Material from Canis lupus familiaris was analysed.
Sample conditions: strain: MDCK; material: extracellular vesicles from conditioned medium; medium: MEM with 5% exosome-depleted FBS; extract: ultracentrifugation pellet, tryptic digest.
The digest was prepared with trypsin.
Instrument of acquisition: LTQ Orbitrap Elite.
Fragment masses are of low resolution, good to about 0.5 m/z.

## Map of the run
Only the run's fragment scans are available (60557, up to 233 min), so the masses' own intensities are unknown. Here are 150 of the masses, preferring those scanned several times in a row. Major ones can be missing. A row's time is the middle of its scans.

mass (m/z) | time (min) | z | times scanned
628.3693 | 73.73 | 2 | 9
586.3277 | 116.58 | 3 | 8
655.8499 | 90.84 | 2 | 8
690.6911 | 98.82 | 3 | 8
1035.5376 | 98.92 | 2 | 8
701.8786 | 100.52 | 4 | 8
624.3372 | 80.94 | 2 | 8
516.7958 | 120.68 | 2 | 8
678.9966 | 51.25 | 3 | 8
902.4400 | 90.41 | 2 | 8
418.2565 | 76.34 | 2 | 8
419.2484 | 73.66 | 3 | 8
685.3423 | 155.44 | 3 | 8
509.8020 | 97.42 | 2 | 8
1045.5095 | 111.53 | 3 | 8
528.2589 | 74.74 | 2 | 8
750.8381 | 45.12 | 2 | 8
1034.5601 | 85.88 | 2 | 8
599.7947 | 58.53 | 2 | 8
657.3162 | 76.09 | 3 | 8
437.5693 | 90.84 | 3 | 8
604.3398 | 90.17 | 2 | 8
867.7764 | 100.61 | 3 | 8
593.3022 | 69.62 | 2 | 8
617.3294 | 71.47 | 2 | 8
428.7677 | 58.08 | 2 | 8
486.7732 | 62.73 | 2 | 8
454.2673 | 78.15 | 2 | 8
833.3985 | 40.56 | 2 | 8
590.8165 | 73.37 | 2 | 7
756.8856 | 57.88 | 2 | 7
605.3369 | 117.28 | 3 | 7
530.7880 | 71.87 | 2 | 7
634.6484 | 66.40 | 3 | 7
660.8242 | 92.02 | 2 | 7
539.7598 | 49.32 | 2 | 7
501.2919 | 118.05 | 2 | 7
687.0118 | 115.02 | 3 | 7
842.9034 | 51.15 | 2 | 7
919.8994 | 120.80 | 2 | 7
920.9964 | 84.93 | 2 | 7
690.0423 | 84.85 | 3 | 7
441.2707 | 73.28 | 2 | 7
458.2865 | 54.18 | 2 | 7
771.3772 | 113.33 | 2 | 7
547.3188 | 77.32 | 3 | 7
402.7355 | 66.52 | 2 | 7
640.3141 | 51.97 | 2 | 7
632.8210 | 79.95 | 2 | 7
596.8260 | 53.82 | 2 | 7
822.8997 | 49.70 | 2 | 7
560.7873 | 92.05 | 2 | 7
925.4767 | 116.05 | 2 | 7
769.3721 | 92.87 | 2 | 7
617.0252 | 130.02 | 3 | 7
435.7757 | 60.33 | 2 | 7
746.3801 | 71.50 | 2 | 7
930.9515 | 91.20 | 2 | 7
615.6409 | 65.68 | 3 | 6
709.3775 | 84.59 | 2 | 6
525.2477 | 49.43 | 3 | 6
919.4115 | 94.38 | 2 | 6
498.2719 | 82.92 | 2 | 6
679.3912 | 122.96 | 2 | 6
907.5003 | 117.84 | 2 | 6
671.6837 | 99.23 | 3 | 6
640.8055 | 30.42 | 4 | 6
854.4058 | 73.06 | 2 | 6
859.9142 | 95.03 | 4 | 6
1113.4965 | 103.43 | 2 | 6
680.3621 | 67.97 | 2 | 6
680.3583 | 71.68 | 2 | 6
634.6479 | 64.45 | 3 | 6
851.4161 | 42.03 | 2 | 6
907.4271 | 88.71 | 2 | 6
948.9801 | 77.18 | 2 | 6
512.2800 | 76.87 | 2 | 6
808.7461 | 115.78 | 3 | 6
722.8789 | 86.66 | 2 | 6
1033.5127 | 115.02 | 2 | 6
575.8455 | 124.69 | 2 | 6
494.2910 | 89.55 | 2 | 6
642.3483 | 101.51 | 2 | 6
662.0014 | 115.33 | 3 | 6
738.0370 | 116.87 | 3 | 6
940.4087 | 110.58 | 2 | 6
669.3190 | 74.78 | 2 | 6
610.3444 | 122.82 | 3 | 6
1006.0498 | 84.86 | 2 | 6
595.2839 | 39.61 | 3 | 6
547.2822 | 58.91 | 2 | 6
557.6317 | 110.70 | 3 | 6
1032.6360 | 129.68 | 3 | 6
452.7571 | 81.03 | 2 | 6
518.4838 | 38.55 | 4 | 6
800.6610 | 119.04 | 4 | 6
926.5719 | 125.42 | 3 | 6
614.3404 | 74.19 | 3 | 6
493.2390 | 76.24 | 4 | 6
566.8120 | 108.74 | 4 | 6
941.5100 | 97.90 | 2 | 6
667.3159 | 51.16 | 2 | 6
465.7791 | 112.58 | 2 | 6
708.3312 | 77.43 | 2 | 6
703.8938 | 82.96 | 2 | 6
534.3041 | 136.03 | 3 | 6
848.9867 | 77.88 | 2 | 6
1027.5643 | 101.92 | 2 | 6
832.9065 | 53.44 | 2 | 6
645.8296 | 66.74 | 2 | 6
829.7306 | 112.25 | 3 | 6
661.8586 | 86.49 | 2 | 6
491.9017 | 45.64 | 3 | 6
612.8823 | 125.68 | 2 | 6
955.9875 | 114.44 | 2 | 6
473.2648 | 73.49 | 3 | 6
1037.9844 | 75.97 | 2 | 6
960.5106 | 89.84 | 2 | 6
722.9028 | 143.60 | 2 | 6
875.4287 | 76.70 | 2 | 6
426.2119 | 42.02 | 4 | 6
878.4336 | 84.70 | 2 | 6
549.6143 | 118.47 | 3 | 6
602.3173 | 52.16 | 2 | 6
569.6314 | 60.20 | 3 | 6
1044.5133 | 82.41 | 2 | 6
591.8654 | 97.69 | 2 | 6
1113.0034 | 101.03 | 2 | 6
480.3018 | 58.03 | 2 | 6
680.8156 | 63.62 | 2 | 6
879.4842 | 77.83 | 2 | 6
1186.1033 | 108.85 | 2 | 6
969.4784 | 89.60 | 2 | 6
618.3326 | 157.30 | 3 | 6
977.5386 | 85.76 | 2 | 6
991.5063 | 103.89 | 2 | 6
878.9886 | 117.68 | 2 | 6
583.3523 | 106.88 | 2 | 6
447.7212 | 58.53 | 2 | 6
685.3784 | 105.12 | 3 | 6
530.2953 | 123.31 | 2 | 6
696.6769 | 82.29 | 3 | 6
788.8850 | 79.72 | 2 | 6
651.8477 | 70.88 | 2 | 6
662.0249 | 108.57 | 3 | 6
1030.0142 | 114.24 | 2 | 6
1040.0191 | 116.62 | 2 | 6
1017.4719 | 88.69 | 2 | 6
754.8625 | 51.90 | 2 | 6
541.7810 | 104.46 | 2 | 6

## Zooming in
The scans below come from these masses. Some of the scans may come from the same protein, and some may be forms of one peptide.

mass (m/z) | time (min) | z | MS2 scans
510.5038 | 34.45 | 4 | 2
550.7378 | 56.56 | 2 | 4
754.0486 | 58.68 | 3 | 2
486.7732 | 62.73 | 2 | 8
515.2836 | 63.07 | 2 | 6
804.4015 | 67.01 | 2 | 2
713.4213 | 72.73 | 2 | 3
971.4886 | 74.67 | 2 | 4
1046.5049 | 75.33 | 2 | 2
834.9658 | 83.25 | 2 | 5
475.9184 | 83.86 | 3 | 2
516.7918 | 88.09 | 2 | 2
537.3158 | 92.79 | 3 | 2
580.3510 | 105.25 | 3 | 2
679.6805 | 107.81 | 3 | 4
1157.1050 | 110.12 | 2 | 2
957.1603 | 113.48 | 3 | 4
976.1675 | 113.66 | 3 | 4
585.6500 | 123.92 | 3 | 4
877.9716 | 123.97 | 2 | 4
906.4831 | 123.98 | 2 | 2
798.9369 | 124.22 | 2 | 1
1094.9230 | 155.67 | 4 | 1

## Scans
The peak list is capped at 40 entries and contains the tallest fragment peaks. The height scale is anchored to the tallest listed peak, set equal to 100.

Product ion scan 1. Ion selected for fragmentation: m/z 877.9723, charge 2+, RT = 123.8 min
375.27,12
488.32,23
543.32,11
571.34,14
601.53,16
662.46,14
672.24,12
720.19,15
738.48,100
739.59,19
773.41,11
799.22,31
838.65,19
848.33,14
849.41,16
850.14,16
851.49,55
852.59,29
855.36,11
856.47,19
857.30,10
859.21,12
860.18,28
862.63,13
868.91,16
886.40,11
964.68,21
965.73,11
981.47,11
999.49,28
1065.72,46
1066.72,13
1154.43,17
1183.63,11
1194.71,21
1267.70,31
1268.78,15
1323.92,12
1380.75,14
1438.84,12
Candidate: GTGTDEETLIHIIVTR (very high)
Annotated peaks:
375.27,y3
488.32,y4
543.32,b6-H2O
601.53,y5
662.46,y11 2+
672.24,b7-H2O
720.19,y12 2+
738.48,y6
739.59,y6 iso1
773.41,b8-H2O
799.22,y14 2+
849.41,y15 2+
851.49,y7
852.59,y7 iso1
868.91,precursor-H2O 2+
886.40,b9-H2O
964.68,y8
965.73,y8 iso1
999.49,b10-H2O
1065.72,y9
1066.72,y9 iso1
1154.43,b11
1194.71,y10
1267.70,b12
1268.78,b12 iso1
1323.92,y11
1380.75,b13
1438.84,y12

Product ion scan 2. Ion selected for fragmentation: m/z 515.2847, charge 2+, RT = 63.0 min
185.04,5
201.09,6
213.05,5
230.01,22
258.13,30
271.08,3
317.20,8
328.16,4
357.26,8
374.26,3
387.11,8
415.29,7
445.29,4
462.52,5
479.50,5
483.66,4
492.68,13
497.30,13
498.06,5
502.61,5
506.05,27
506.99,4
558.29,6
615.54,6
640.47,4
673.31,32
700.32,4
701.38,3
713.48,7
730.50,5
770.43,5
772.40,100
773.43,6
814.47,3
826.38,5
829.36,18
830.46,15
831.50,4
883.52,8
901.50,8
Candidate: (cam)-AEVDLQGIK (low); AE(cam)VDLQGIK (very low)
Annotated peaks, assuming the first:
230.01,a2
258.13,b2
317.20,y3
357.26,b3
445.29,y4
506.05,precursor-H2O 2+
558.29,y5
673.31,y6
713.48,b6
770.43,b7
772.40,y7
773.43,y7 iso1
901.50,y8

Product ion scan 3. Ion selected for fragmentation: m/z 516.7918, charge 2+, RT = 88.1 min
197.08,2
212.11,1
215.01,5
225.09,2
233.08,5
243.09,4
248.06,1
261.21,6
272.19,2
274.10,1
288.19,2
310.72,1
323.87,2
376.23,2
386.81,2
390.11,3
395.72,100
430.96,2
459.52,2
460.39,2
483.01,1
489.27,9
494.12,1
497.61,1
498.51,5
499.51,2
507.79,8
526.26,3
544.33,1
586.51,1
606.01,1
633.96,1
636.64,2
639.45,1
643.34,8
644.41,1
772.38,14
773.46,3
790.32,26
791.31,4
Candidate: ELPGFLQTK (very high)
Annotated peaks:
215.01,a2
225.09,b2-H2O
243.09,b2
386.81,y7-H2O 2+
395.72,y7 2+
489.27,y4
507.79,precursor-H2O 2+
526.26,b5-H2O
772.38,y7-H2O
790.32,y7
791.31,y7 iso1

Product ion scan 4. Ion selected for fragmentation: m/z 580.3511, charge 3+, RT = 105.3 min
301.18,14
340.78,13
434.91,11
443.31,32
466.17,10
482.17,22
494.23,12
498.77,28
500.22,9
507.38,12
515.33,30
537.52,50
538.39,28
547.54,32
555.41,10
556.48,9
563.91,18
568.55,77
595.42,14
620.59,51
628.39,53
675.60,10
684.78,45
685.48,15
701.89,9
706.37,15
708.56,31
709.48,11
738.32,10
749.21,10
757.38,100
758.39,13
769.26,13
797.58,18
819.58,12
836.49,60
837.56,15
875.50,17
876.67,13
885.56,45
Candidate: ELKELIQKELTIGPK (very high)
Annotated peaks:
301.18,y3
443.31,y8 2+
500.22,b4
507.38,y9 2+
515.33,y5
537.52,y14 3+
547.54,b9-H2O 2+
563.91,y10 2+
595.42,b5-H2O
620.59,y11 2+
628.39,y6
684.78,y12 2+
749.21,y13 2+
757.38,y7
758.39,y7 iso1
836.49,b7-H2O
837.56,b7-H2O iso1
885.56,y8

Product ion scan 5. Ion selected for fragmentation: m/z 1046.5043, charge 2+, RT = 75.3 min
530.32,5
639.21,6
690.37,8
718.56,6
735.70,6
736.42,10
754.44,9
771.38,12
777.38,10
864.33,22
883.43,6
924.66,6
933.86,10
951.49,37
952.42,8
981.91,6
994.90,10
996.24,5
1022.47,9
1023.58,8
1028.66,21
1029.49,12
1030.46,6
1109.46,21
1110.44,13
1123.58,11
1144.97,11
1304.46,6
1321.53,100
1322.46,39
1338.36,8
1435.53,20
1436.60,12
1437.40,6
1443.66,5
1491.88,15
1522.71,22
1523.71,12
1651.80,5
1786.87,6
Candidate: ILTLESNPDSASSSC(cam)QINR (very high)
Annotated peaks:
530.32,y4
639.21,b6-H2O
690.37,y5
718.56,y13 2+
754.44,b7-NH3
771.38,b7
777.38,y6
864.33,y7
933.86,y17 2+
951.49,y8
952.42,y8 iso1
1022.47,y9
1109.46,y10
1110.44,y10 iso1
1123.58,b11-H2O
1304.46,y12-NH3
1321.53,y12
1322.46,y12 iso1
1435.53,y13
1436.60,y13 iso1
1522.71,y14
1523.71,y14 iso1
1651.80,y15
1786.87,b17-NH3

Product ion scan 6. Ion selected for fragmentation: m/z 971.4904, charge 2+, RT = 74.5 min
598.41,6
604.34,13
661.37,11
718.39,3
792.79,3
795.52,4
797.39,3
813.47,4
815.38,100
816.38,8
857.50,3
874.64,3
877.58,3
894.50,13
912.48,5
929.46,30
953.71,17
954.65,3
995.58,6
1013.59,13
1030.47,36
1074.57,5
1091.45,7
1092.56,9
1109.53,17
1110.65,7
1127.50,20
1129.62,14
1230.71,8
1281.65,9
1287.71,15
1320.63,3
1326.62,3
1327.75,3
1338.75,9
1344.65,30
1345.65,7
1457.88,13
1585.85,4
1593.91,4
Candidate: NLEQLGGTVTNPGGPGTSSR (very high)
Annotated peaks:
598.41,b5
604.34,y6
661.37,y7
718.39,y8
795.52,b8-H2O
797.39,y9-H2O
813.47,b8
815.38,y9
816.38,y9 iso1
894.50,b9-H2O
929.46,y10
995.58,b10-H2O
1013.59,b10
1030.47,y11
1109.53,b11-H2O
1127.50,b11
1129.62,y12
1230.71,y13
1281.65,b13
1287.71,y14
1320.63,b14-H2O
1326.62,y15-H2O
1338.75,b14
1344.65,y15
1345.65,y15 iso1
1457.88,y16
1585.85,y17
1593.91,b17

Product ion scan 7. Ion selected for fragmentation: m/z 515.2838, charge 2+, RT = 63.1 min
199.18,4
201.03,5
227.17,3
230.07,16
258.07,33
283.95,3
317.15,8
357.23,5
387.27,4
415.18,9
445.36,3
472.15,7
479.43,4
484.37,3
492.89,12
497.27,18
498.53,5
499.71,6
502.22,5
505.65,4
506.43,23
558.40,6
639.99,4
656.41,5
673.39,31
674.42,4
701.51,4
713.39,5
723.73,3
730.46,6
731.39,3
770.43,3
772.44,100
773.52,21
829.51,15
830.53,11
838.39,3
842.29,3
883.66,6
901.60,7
Candidate: (cam)-AEVDLQGIK (low); AE(cam)VDLQGIK (very low)
Annotated peaks, assuming the first:
230.07,a2
258.07,b2
317.15,y3
357.23,b3
445.36,y4
472.15,b4
506.43,precursor-H2O 2+
558.40,y5
656.41,y6-NH3
673.39,y6
674.42,y6 iso1
713.39,b6
770.43,b7
772.44,y7
773.52,y7 iso1
901.60,y8

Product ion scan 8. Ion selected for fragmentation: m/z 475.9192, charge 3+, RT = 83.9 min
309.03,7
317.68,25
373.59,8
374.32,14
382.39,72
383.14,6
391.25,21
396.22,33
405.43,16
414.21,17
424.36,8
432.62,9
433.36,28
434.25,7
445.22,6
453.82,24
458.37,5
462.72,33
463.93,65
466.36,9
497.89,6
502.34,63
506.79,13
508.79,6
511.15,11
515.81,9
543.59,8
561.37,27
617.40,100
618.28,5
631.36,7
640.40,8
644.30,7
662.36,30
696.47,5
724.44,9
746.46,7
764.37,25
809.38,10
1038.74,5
Candidate: GKDIFTFDGAVQK (very high)
Annotated peaks:
374.32,y3
382.39,y7 2+
396.22,b4-H2O or b7-H2O 2+
405.43,b7 2+
414.21,b4
424.36,y8-H2O 2+
433.36,y8 2+
445.22,y4
453.82,b8-H2O 2+
462.72,b8 2+
497.89,y9-H2O 2+
502.34,y5
506.79,y9 2+
561.37,b5
617.40,y6
618.28,y6 iso1
631.36,b12-H2O 2+
640.40,b12 2+
644.30,b6-H2O
662.36,b6
746.46,y7-H2O
764.37,y7
809.38,b7

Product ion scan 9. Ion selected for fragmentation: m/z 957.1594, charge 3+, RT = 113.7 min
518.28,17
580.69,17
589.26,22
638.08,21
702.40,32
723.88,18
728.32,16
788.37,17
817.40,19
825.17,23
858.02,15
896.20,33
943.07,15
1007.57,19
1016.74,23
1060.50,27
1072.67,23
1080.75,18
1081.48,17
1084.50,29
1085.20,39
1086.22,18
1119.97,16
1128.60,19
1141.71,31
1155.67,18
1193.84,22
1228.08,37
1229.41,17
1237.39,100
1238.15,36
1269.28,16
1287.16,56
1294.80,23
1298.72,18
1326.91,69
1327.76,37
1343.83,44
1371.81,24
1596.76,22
Candidate: AILVSLLQANRDEGDDVDKDLAGQDAK (very high)
Annotated peaks:
518.28,y5
589.26,y6
638.08,y12 2+
702.40,y7
723.88,y14 2+
788.37,y15 2+
817.40,y8
825.17,y23 3+
1007.57,y19-H2O 2+
1016.74,y19 2+
1060.50,y10
1080.75,y20 2+
1084.50,b20 2+
1193.84,y22 2+
1228.08,y23-H2O 2+
1237.39,y23 2+
1269.28,b24 2+
1294.80,b12
1326.91,b25 2+

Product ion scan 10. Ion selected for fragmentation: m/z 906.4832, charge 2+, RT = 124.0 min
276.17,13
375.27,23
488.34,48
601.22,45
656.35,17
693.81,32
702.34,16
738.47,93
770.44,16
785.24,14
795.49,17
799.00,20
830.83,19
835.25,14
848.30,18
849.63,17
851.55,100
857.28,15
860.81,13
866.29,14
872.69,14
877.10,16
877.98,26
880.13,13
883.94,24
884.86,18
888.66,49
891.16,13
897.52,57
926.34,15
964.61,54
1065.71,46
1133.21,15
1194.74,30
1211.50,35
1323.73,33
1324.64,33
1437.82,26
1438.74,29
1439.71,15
Relative to scan 1, the neutral mass is about 57.02 Da heavier. Shared peaks include scan 1's y7, y8, y9, y10, y11, y12, y14 2+ and y15 2+. Moved by the same mass: scan 1's b11 to 1211.50, b13 to 1437.82.
Candidate: (cam)-GTGTDEETLIHIIVTR (moderate)
Annotated peaks:
276.17,y2
375.27,y3
488.34,y4
738.47,y6
770.44,y13 2+
799.00,y14 2+
848.30,b8
849.63,y15 2+
851.55,y7
897.52,precursor-H2O 2+
964.61,y8
1065.71,y9
1194.74,y10
1211.50,b11
1323.73,y11
1437.82,b13
1438.74,y12
1439.71,y12 iso1

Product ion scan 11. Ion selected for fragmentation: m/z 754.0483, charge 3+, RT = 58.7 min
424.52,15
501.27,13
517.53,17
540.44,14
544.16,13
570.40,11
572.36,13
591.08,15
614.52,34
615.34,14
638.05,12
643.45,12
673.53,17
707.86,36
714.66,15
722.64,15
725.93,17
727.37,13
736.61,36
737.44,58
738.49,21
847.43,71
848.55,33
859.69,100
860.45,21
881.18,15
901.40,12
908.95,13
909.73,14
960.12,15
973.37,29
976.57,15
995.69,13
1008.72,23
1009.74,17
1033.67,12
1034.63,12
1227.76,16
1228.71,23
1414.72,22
Candidate: FPAQVPGAHQPSGSGGAAAASAAPR (high)
Annotated peaks:
501.27,y5
517.53,b10 2+
572.36,y6
614.52,y15 2+
638.05,b13 2+
643.45,y7
859.69,y20 2+
908.95,y21 2+
973.37,y22 2+
1008.72,y23 2+
1033.67,b10
1227.76,y15

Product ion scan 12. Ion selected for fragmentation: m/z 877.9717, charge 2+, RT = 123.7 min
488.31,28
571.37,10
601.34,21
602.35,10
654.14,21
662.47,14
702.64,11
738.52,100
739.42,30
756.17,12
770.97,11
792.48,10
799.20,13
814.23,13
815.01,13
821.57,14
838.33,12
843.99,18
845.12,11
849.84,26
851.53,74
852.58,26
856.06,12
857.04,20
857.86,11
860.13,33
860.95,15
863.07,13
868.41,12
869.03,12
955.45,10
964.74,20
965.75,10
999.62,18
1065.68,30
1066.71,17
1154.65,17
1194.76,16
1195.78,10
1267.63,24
Same precursor as scan 1 and at about the same time. Recurring here: scan 1's y5, y6, y7, y8, y9, y10, y11 2+ and y14 2+.
Candidate: GTGTDEETLIHIIVTR (very high)
Annotated peaks:
488.31,y4
601.34,y5
602.35,y5 iso1
662.47,y11 2+
738.52,y6
739.42,y6 iso1
799.20,y14 2+
851.53,y7
852.58,y7 iso1
869.03,precursor-H2O 2+
964.74,y8
965.75,y8 iso1
1065.68,y9
1066.71,y9 iso1
1154.65,b11
1194.76,y10
1195.78,y10 iso1
1267.63,b12

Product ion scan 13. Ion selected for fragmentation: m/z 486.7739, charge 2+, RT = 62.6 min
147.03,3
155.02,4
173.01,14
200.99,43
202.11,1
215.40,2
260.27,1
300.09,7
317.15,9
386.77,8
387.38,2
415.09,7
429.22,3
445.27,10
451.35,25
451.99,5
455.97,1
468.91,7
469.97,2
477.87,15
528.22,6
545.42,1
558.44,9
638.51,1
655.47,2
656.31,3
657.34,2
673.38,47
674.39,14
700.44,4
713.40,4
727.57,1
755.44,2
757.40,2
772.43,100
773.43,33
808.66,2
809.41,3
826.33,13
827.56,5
Candidate: AEVDLQGIK (very high)
Annotated peaks:
147.03,y1
173.01,a2
200.99,b2
300.09,b3
317.15,y3
386.77,y7 2+
415.09,b4
445.27,y4
451.35,y8 2+
477.87,precursor-H2O 2+
528.22,b5
558.44,y5
673.38,y6
674.39,y6 iso1
713.40,b7
755.44,y7-NH3
772.43,y7
773.43,y7 iso1
809.41,b8-NH3
826.33,b8

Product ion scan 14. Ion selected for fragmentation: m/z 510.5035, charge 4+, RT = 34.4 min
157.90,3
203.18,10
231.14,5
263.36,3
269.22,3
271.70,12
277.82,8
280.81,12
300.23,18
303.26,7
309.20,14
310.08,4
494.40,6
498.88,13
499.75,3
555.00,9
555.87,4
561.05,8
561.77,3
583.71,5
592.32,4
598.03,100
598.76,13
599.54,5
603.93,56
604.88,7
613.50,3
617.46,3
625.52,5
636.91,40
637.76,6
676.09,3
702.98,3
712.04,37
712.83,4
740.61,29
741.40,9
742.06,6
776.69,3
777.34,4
Candidate: unidentified

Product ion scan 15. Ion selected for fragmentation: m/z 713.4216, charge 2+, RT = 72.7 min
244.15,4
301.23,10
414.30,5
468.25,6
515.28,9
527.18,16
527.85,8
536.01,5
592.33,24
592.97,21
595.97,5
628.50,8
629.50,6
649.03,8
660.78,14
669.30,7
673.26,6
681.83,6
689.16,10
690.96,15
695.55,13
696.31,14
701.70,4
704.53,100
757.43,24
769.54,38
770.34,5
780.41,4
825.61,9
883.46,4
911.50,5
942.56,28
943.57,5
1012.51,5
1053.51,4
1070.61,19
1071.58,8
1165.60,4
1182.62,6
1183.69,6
Against scan 4, the neutral mass is about 313.20 Da lighter. Shared peaks include scan 4's y3, y5, y6 and y7.
Candidate: ELIQK(cam)ELTIGPK (moderate)
Annotated peaks:
244.15,y2
301.23,y3
414.30,y4
515.28,y5
536.01,y9 2+
592.33,y10 2+ or b10 2+
628.50,y6
649.03,y11 2+
669.30,b5
704.53,precursor-H2O 2+
757.43,y7
780.41,b6-H2O
883.46,a7
911.50,b7
942.56,y8
943.57,y8 iso1
1012.51,b8
1053.51,y9-NH3
1070.61,y9
1071.58,y9 iso1
1182.62,b10
1183.69,y10

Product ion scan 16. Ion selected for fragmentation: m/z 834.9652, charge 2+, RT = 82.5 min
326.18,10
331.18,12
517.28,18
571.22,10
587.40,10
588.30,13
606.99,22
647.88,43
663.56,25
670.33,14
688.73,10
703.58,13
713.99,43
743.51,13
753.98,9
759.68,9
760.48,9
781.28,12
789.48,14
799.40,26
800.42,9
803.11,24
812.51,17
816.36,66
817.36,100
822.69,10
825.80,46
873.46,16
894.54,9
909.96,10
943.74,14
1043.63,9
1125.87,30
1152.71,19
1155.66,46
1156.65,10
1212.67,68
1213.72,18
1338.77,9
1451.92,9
Candidate: ELTIGPK(cam)LQDADIAK (low); ELTIGPKLQD(cam)ADIAK (very low)
Annotated peaks, assuming the first:
326.18,b3-H2O
331.18,y3
517.28,y5
606.99,y11 2+
663.56,y12 2+
713.99,y13 2+
825.80,precursor-H2O 2+
873.46,y8
1152.71,b10
1155.66,y10
1156.65,y10 iso1
1212.67,y11
1213.72,y11 iso1
1338.77,b12
1451.92,b13

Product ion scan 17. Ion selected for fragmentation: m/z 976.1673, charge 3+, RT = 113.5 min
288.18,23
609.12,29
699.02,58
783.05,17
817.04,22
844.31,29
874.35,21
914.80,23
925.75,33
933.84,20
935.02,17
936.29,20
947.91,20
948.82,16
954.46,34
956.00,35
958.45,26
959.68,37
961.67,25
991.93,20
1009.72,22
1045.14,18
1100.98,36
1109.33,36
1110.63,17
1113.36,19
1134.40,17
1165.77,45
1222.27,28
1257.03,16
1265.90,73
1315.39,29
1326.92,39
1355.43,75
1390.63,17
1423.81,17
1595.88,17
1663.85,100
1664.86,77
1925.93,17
Candidate: none found

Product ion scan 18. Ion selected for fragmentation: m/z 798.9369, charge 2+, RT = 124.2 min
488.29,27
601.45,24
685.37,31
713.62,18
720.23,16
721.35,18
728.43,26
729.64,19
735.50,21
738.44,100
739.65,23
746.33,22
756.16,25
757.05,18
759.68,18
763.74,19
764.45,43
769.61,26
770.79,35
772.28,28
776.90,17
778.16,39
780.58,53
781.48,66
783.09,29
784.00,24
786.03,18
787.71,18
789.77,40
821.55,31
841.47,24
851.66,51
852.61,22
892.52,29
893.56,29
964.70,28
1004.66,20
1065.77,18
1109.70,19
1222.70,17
Relative to scan 12, this peptide measures about 158.07 Da lighter. Recurring here: that scan's y4, y5, y6, y7, y8 and y9. Shifted by that mass: scan 12's b12 to 1109.70 (b10 here).
Candidate: GTDEETLIHIIVTR (very high)
Annotated peaks:
488.29,y4
601.45,y5
728.43,b7-H2O
738.44,y6
746.33,b7
770.79,y13 2+
789.77,precursor-H2O 2+
841.47,b8-H2O
851.66,y7
852.61,y7 iso1
964.70,y8
1065.77,y9
1109.70,b10
1222.70,b11

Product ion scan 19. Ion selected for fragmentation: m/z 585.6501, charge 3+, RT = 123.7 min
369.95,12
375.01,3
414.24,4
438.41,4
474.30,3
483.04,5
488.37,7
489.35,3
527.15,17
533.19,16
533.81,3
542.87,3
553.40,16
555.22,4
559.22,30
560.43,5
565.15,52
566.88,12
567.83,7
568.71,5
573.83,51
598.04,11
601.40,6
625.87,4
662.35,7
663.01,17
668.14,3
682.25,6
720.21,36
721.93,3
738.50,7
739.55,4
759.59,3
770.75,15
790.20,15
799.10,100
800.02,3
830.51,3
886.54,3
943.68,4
The same neutral mass as scan 12, in a different charge state and at about the same time. Shared peaks include that scan's y4, y5, y6 and y14 2+.
Candidate: GTGTDEETLIHIIVTR (very high)
Annotated peaks:
369.95,y6 2+
414.24,b5-H2O
483.04,y8 2+
488.37,y4
489.35,y4 iso1
527.15,y14-H2O 3+
566.88,y15 3+
598.04,y10 2+
601.40,y5
720.21,y12 2+
738.50,y6
739.55,y6 iso1
770.75,y13 2+
790.20,y14-H2O 2+
799.10,y14 2+

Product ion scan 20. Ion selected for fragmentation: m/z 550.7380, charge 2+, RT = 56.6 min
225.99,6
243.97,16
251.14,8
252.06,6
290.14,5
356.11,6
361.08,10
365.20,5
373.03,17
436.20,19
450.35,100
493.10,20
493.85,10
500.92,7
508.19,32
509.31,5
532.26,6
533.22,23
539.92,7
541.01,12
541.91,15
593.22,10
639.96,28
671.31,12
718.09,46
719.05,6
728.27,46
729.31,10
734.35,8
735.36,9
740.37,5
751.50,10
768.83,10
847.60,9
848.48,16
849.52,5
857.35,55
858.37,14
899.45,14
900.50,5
Candidate: DQEGYFADR (very high)
Annotated peaks:
225.99,b2-H2O
243.97,b2
290.14,y2
356.11,b3-NH3
361.08,y3
373.03,b3
493.10,y8 2+
508.19,y4
509.31,y4 iso1
541.91,precursor-H2O 2+
593.22,b5
671.31,y5
728.27,y6
729.31,y6 iso1
740.37,b6
857.35,y7
858.37,y7 iso1

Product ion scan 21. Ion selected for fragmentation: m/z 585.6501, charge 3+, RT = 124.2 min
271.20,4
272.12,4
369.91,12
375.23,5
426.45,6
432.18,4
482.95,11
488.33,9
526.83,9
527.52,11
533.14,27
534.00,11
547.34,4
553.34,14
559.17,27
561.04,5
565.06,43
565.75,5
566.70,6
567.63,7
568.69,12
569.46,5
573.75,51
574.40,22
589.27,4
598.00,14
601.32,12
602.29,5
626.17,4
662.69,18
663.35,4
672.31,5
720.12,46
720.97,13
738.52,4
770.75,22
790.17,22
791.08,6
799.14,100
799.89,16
The same precursor as scan 19 and at about the same time. The peaks in common include that scan's y5, y6, y6 2+, y8 2+, y10 2+, y12 2+, y13 2+ and y14 2+.
Candidate: GTGTDEETLIHIIVTR (very high)
Annotated peaks:
369.91,y6 2+
375.23,y3
426.45,y7 2+
432.18,b5
482.95,y8 2+
488.33,y4
568.69,b11-H2O 2+
598.00,y10 2+
601.32,y5
602.29,y5 iso1
662.69,y11 2+
672.31,b7-H2O
720.12,y12 2+
738.52,y6
770.75,y13 2+
799.14,y14 2+

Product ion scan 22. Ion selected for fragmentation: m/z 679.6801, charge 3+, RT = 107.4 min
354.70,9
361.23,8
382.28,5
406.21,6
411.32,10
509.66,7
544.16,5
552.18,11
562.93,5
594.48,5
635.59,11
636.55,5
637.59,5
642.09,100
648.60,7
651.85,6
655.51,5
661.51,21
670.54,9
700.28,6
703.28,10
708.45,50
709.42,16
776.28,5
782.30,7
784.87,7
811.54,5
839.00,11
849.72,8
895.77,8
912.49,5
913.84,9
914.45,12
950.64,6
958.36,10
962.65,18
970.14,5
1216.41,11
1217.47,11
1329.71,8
Candidate: IPEEC(cam)VTEEELPHLLTK (very high)
Annotated peaks:
354.70,y6 2+ or y9-H2O 3+
361.23,y3
411.32,y7 2+
544.16,b9 2+
642.09,y16 3+
655.51,y11 2+
700.28,a6
708.45,y6
709.42,y6 iso1
782.30,b13 2+
784.87,y13 2+
839.00,b14 2+
913.84,y15 2+
950.64,y8
958.36,b8
962.65,y16 2+
1216.41,b10
1329.71,b11

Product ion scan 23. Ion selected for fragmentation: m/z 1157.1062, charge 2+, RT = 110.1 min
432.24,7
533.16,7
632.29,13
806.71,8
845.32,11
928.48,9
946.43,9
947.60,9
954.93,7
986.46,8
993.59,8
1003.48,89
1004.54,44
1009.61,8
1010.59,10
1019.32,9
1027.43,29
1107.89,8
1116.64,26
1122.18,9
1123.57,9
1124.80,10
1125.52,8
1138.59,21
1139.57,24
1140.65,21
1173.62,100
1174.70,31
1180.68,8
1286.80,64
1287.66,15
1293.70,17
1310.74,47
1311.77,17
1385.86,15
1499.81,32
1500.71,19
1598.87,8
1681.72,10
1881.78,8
Candidate: LAQEGSEVNVIGIGTNVVTC(cam)PR (very high)
Annotated peaks:
432.24,y3
533.16,y4
632.29,y5
845.32,y7
928.48,b9
946.43,y8
986.46,y9-NH3
1003.48,y9
1004.54,y9 iso1
1009.61,b10-H2O
1010.59,b10-NH3
1027.43,b10
1116.64,y10
1123.57,b11-NH3
1140.65,b11
1173.62,y11
1174.70,y11 iso1
1180.68,b12-NH3
1286.80,y12
1287.66,y12 iso1
1293.70,b13-NH3
1310.74,b13
1311.77,b13 iso1
1385.86,y13
1499.81,y14
1500.71,y14 iso1
1598.87,y15

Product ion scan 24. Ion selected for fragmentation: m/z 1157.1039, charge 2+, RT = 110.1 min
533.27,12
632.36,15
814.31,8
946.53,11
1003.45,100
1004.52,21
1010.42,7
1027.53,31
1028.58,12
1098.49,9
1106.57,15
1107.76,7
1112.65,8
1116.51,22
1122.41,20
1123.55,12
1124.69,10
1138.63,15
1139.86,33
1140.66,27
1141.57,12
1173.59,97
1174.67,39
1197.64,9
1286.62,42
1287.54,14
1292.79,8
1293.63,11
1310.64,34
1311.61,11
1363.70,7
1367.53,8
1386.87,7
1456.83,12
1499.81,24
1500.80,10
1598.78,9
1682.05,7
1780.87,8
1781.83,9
The same precursor as scan 23 and at about the same time. Recurring here: scan 23's y5, y8, y9, y10, y11, y12, y14 and y15.
Candidate: LAQEGSEVNVIGIGTNVVTC(cam)PR (high)
Annotated peaks:
533.27,y4
632.36,y5
814.31,b8
946.53,y8
1003.45,y9
1004.52,y9 iso1
1010.42,b10-NH3
1027.53,b10
1028.58,b10 iso1
1098.49,y10-H2O
1112.65,a11
1116.51,y10
1173.59,y11
1174.67,y11 iso1
1197.64,b12
1286.62,y12
1287.54,y12 iso1
1292.79,b13-H2O
1293.63,b13-NH3
1310.64,b13
1311.61,b13 iso1
1499.81,y14
1500.80,y14 iso1
1598.78,y15
1682.05,b17
1780.87,b18
1781.83,b18 iso1

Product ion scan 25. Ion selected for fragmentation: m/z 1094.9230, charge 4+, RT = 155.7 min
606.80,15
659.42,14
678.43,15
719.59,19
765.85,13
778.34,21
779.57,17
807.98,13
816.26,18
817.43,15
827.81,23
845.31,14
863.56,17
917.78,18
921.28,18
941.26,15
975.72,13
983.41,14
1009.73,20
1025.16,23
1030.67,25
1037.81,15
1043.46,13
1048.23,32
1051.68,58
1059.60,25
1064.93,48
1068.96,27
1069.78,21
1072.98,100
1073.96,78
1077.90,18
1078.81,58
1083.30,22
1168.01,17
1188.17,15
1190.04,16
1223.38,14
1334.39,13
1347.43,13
Candidate: no peptide assigned

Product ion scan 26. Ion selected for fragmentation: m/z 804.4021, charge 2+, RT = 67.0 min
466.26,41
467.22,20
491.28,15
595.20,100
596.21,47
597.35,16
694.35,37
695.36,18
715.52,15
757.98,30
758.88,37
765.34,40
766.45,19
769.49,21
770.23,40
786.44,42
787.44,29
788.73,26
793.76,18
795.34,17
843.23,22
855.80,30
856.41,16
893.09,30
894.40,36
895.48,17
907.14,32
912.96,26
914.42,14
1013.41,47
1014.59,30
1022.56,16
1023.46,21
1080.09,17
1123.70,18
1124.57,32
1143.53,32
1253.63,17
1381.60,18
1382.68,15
Candidate: ILEETQEAVEYQR (very high)
Annotated peaks:
466.26,y3
595.20,y4
596.21,y4 iso1
694.35,y5
695.36,y5 iso1
765.34,y6
766.45,y6 iso1
795.34,precursor-H2O 2+
843.23,b7
894.40,y7
895.48,y7 iso1
914.42,b8
1013.41,b9
1014.59,b9 iso1
1022.56,y8
1124.57,b10-H2O
1381.60,y11
1382.68,y11 iso1

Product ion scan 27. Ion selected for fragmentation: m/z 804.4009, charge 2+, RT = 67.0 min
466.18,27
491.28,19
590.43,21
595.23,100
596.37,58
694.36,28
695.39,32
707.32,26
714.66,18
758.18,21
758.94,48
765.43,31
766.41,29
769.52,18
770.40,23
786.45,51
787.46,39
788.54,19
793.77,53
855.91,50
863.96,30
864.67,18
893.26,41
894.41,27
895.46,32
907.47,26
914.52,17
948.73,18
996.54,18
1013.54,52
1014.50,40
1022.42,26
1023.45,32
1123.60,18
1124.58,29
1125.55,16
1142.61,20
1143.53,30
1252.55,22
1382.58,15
Same precursor as scan 26 and at about the same time. The peaks in common include scan 26's b8, b9, y3, y4, y5, y6, y7 and y8.
Candidate: ILEETQEAVEYQR (very high)
Annotated peaks:
466.18,y3
595.23,y4
694.36,y5
765.43,y6
894.41,y7
914.52,b8
996.54,b9-NH3
1013.54,b9
1014.50,b9 iso1
1022.42,y8
1123.60,y9
1124.58,b10-H2O
1142.61,b10
1252.55,y10

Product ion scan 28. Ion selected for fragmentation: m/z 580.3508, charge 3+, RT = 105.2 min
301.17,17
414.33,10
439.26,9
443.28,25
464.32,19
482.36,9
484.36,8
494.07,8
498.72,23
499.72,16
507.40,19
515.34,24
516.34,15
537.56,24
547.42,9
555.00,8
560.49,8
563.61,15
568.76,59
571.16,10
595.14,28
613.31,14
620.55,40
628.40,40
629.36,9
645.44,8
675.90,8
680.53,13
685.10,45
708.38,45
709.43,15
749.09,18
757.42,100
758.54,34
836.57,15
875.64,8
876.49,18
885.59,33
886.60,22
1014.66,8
The same precursor as scan 4 and at about the same time. The peaks in common include scan 4's y7, y8, y8 2+, y9 2+, y11 2+, y12 2+, y13 2+ and y14 3+.
Candidate: ELKELIQKELTIGPK (very high)
Annotated peaks:
301.17,y3
414.33,y4
443.28,y8 2+
507.40,y9 2+
515.34,y5
537.56,y14 3+
547.42,b9-H2O 2+
555.00,y10-H2O 2+
613.31,b5
620.55,y11 2+
628.40,y6
629.36,y6 iso1
675.90,y12-H2O 2+
685.10,y12 2+
708.38,b6-H2O
749.09,y13 2+
757.42,y7
758.54,y7 iso1
885.59,y8
886.60,y8 iso1

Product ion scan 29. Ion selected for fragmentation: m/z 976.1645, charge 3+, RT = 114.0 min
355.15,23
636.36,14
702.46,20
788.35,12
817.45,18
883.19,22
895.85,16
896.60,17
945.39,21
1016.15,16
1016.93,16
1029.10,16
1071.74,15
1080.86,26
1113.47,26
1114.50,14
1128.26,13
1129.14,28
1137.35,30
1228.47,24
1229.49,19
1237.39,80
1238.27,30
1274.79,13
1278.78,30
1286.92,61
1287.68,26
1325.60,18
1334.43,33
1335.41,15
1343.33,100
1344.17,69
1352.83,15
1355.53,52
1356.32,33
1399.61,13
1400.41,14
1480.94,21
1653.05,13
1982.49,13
Compared with scan 9, this peptide measures about 57.02 Da heavier. Recurring here: that scan's y7, y8, y15 2+ and y23 2+. Moved by the same mass, divided by the ion's charge: that scan's b20 2+ to 1113.47, b25 2+ to 1355.53.
Candidate: (cam)-AILVSLLQANRDEGDDVDKDLAGQDAK (high)
Annotated peaks:
355.15,b3
636.36,b6-H2O
702.46,y7
788.35,y15 2+
817.45,y8
895.85,y25 3+ or b8
945.39,y9
1071.74,y20-H2O 2+
1080.86,y20 2+ or b10
1113.47,b20 2+
1128.26,y21-H2O 2+
1137.35,y21 2+
1228.47,y23-H2O 2+ or y23-NH3 2+
1237.39,y23 2+
1274.79,y12
1286.92,y24 2+
1334.43,y25-H2O 2+
1343.33,y25 2+
1355.53,b25 2+
1399.61,y26 2+
1480.94,b13
1653.05,b15

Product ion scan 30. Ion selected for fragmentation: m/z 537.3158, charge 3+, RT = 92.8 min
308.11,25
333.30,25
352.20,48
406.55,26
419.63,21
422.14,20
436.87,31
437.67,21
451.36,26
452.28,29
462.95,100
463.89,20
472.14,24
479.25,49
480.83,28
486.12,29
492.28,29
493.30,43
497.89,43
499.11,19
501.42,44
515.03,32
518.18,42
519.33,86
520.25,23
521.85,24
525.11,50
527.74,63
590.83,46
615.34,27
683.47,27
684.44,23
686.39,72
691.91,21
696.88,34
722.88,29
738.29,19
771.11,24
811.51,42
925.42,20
Candidate: KGPEVTAQLANAVLAK (high)
Annotated peaks:
406.55,b8 2+
462.95,b9 2+
493.30,b5-H2O
501.42,y5
590.83,b12 2+
615.34,y6
683.47,b7
686.39,y7
696.88,b14 2+
811.51,b8

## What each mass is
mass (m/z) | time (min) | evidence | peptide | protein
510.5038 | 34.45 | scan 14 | unknown | -
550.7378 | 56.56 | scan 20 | DQEGYFADR | ANXA13
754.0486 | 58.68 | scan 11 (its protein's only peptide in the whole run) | FPAQVPGAHQPSGSGGAAAASAAPR | E3 ubiquitin-protein ligase ZNRF2 (A0A8C0RES0) (rests on one peptide)
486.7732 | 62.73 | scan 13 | AEVDLQGIK | ANXA13
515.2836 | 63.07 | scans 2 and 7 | (cam)-AEVDLQGIK (only a guess) | ANXA13, if the peptide is right
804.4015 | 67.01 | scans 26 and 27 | ILEETQEAVEYQR | CHMP6
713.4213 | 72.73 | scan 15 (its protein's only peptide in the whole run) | ELIQK(cam)ELTIGPK (uncertain) | S100A8, if the peptide is right (rests on one peptide)
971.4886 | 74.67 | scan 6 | NLEQLGGTVTNPGGPGTSSR | STXBP2
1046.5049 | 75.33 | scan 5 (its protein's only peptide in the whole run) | ILTLESNPDSASSSC(cam)QINR | STRN (rests on one peptide)
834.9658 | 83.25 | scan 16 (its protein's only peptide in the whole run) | ELTIGPK(cam)LQDADIAK (uncertain) | S100A8, if the peptide is right (rests on one peptide)
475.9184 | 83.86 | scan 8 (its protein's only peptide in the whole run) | GKDIFTFDGAVQK | Leukocyte surface antigen CD47 (A1Z2X6) (rests on one peptide)
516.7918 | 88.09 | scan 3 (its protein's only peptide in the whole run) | ELPGFLQTK | S100P (rests on one peptide)
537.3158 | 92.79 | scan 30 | KGPEVTAQLANAVLAK | STXBP2
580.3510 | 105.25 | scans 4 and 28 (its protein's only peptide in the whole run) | ELKELIQKELTIGPK | S100A8 (rests on one peptide)
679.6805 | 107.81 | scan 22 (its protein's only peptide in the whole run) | IPEEC(cam)VTEEELPHLLTK | C33H3orf52 (rests on one peptide)
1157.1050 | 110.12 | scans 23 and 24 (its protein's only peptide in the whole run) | LAQEGSEVNVIGIGTNVVTC(cam)PR | NAPRT (rests on one peptide)
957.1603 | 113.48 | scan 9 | AILVSLLQANRDEGDDVDKDLAGQDAK | ANXA13
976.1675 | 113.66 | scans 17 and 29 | (cam)-AILVSLLQANRDEGDDVDKDLAGQDAK | ANXA13
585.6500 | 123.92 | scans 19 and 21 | GTGTDEETLIHIIVTR | ANXA13
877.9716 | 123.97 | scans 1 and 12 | GTGTDEETLIHIIVTR | ANXA13
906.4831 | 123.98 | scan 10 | (cam)-GTGTDEETLIHIIVTR (uncertain) | ANXA13, if the peptide is right
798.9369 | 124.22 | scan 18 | GTDEETLIHIIVTR | ANXA13
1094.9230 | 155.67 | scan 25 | unknown | -

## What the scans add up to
- Scans 1, 9, 12, 13, 18, 19, 20, 21 and 29: 5 peptides of Annexin A13 (ANXA13, Q29471). These scans cover residues 150-176, 245-253 and 260-284 of its 316 residues. Scans 2, 7 and 10 may belong here too.
- Scans 6 and 30: 2 peptides of Syntaxin-binding protein 2 (STXBP2, Q28288). These scans cover residues 193-208 and 440-459 of its 593 residues.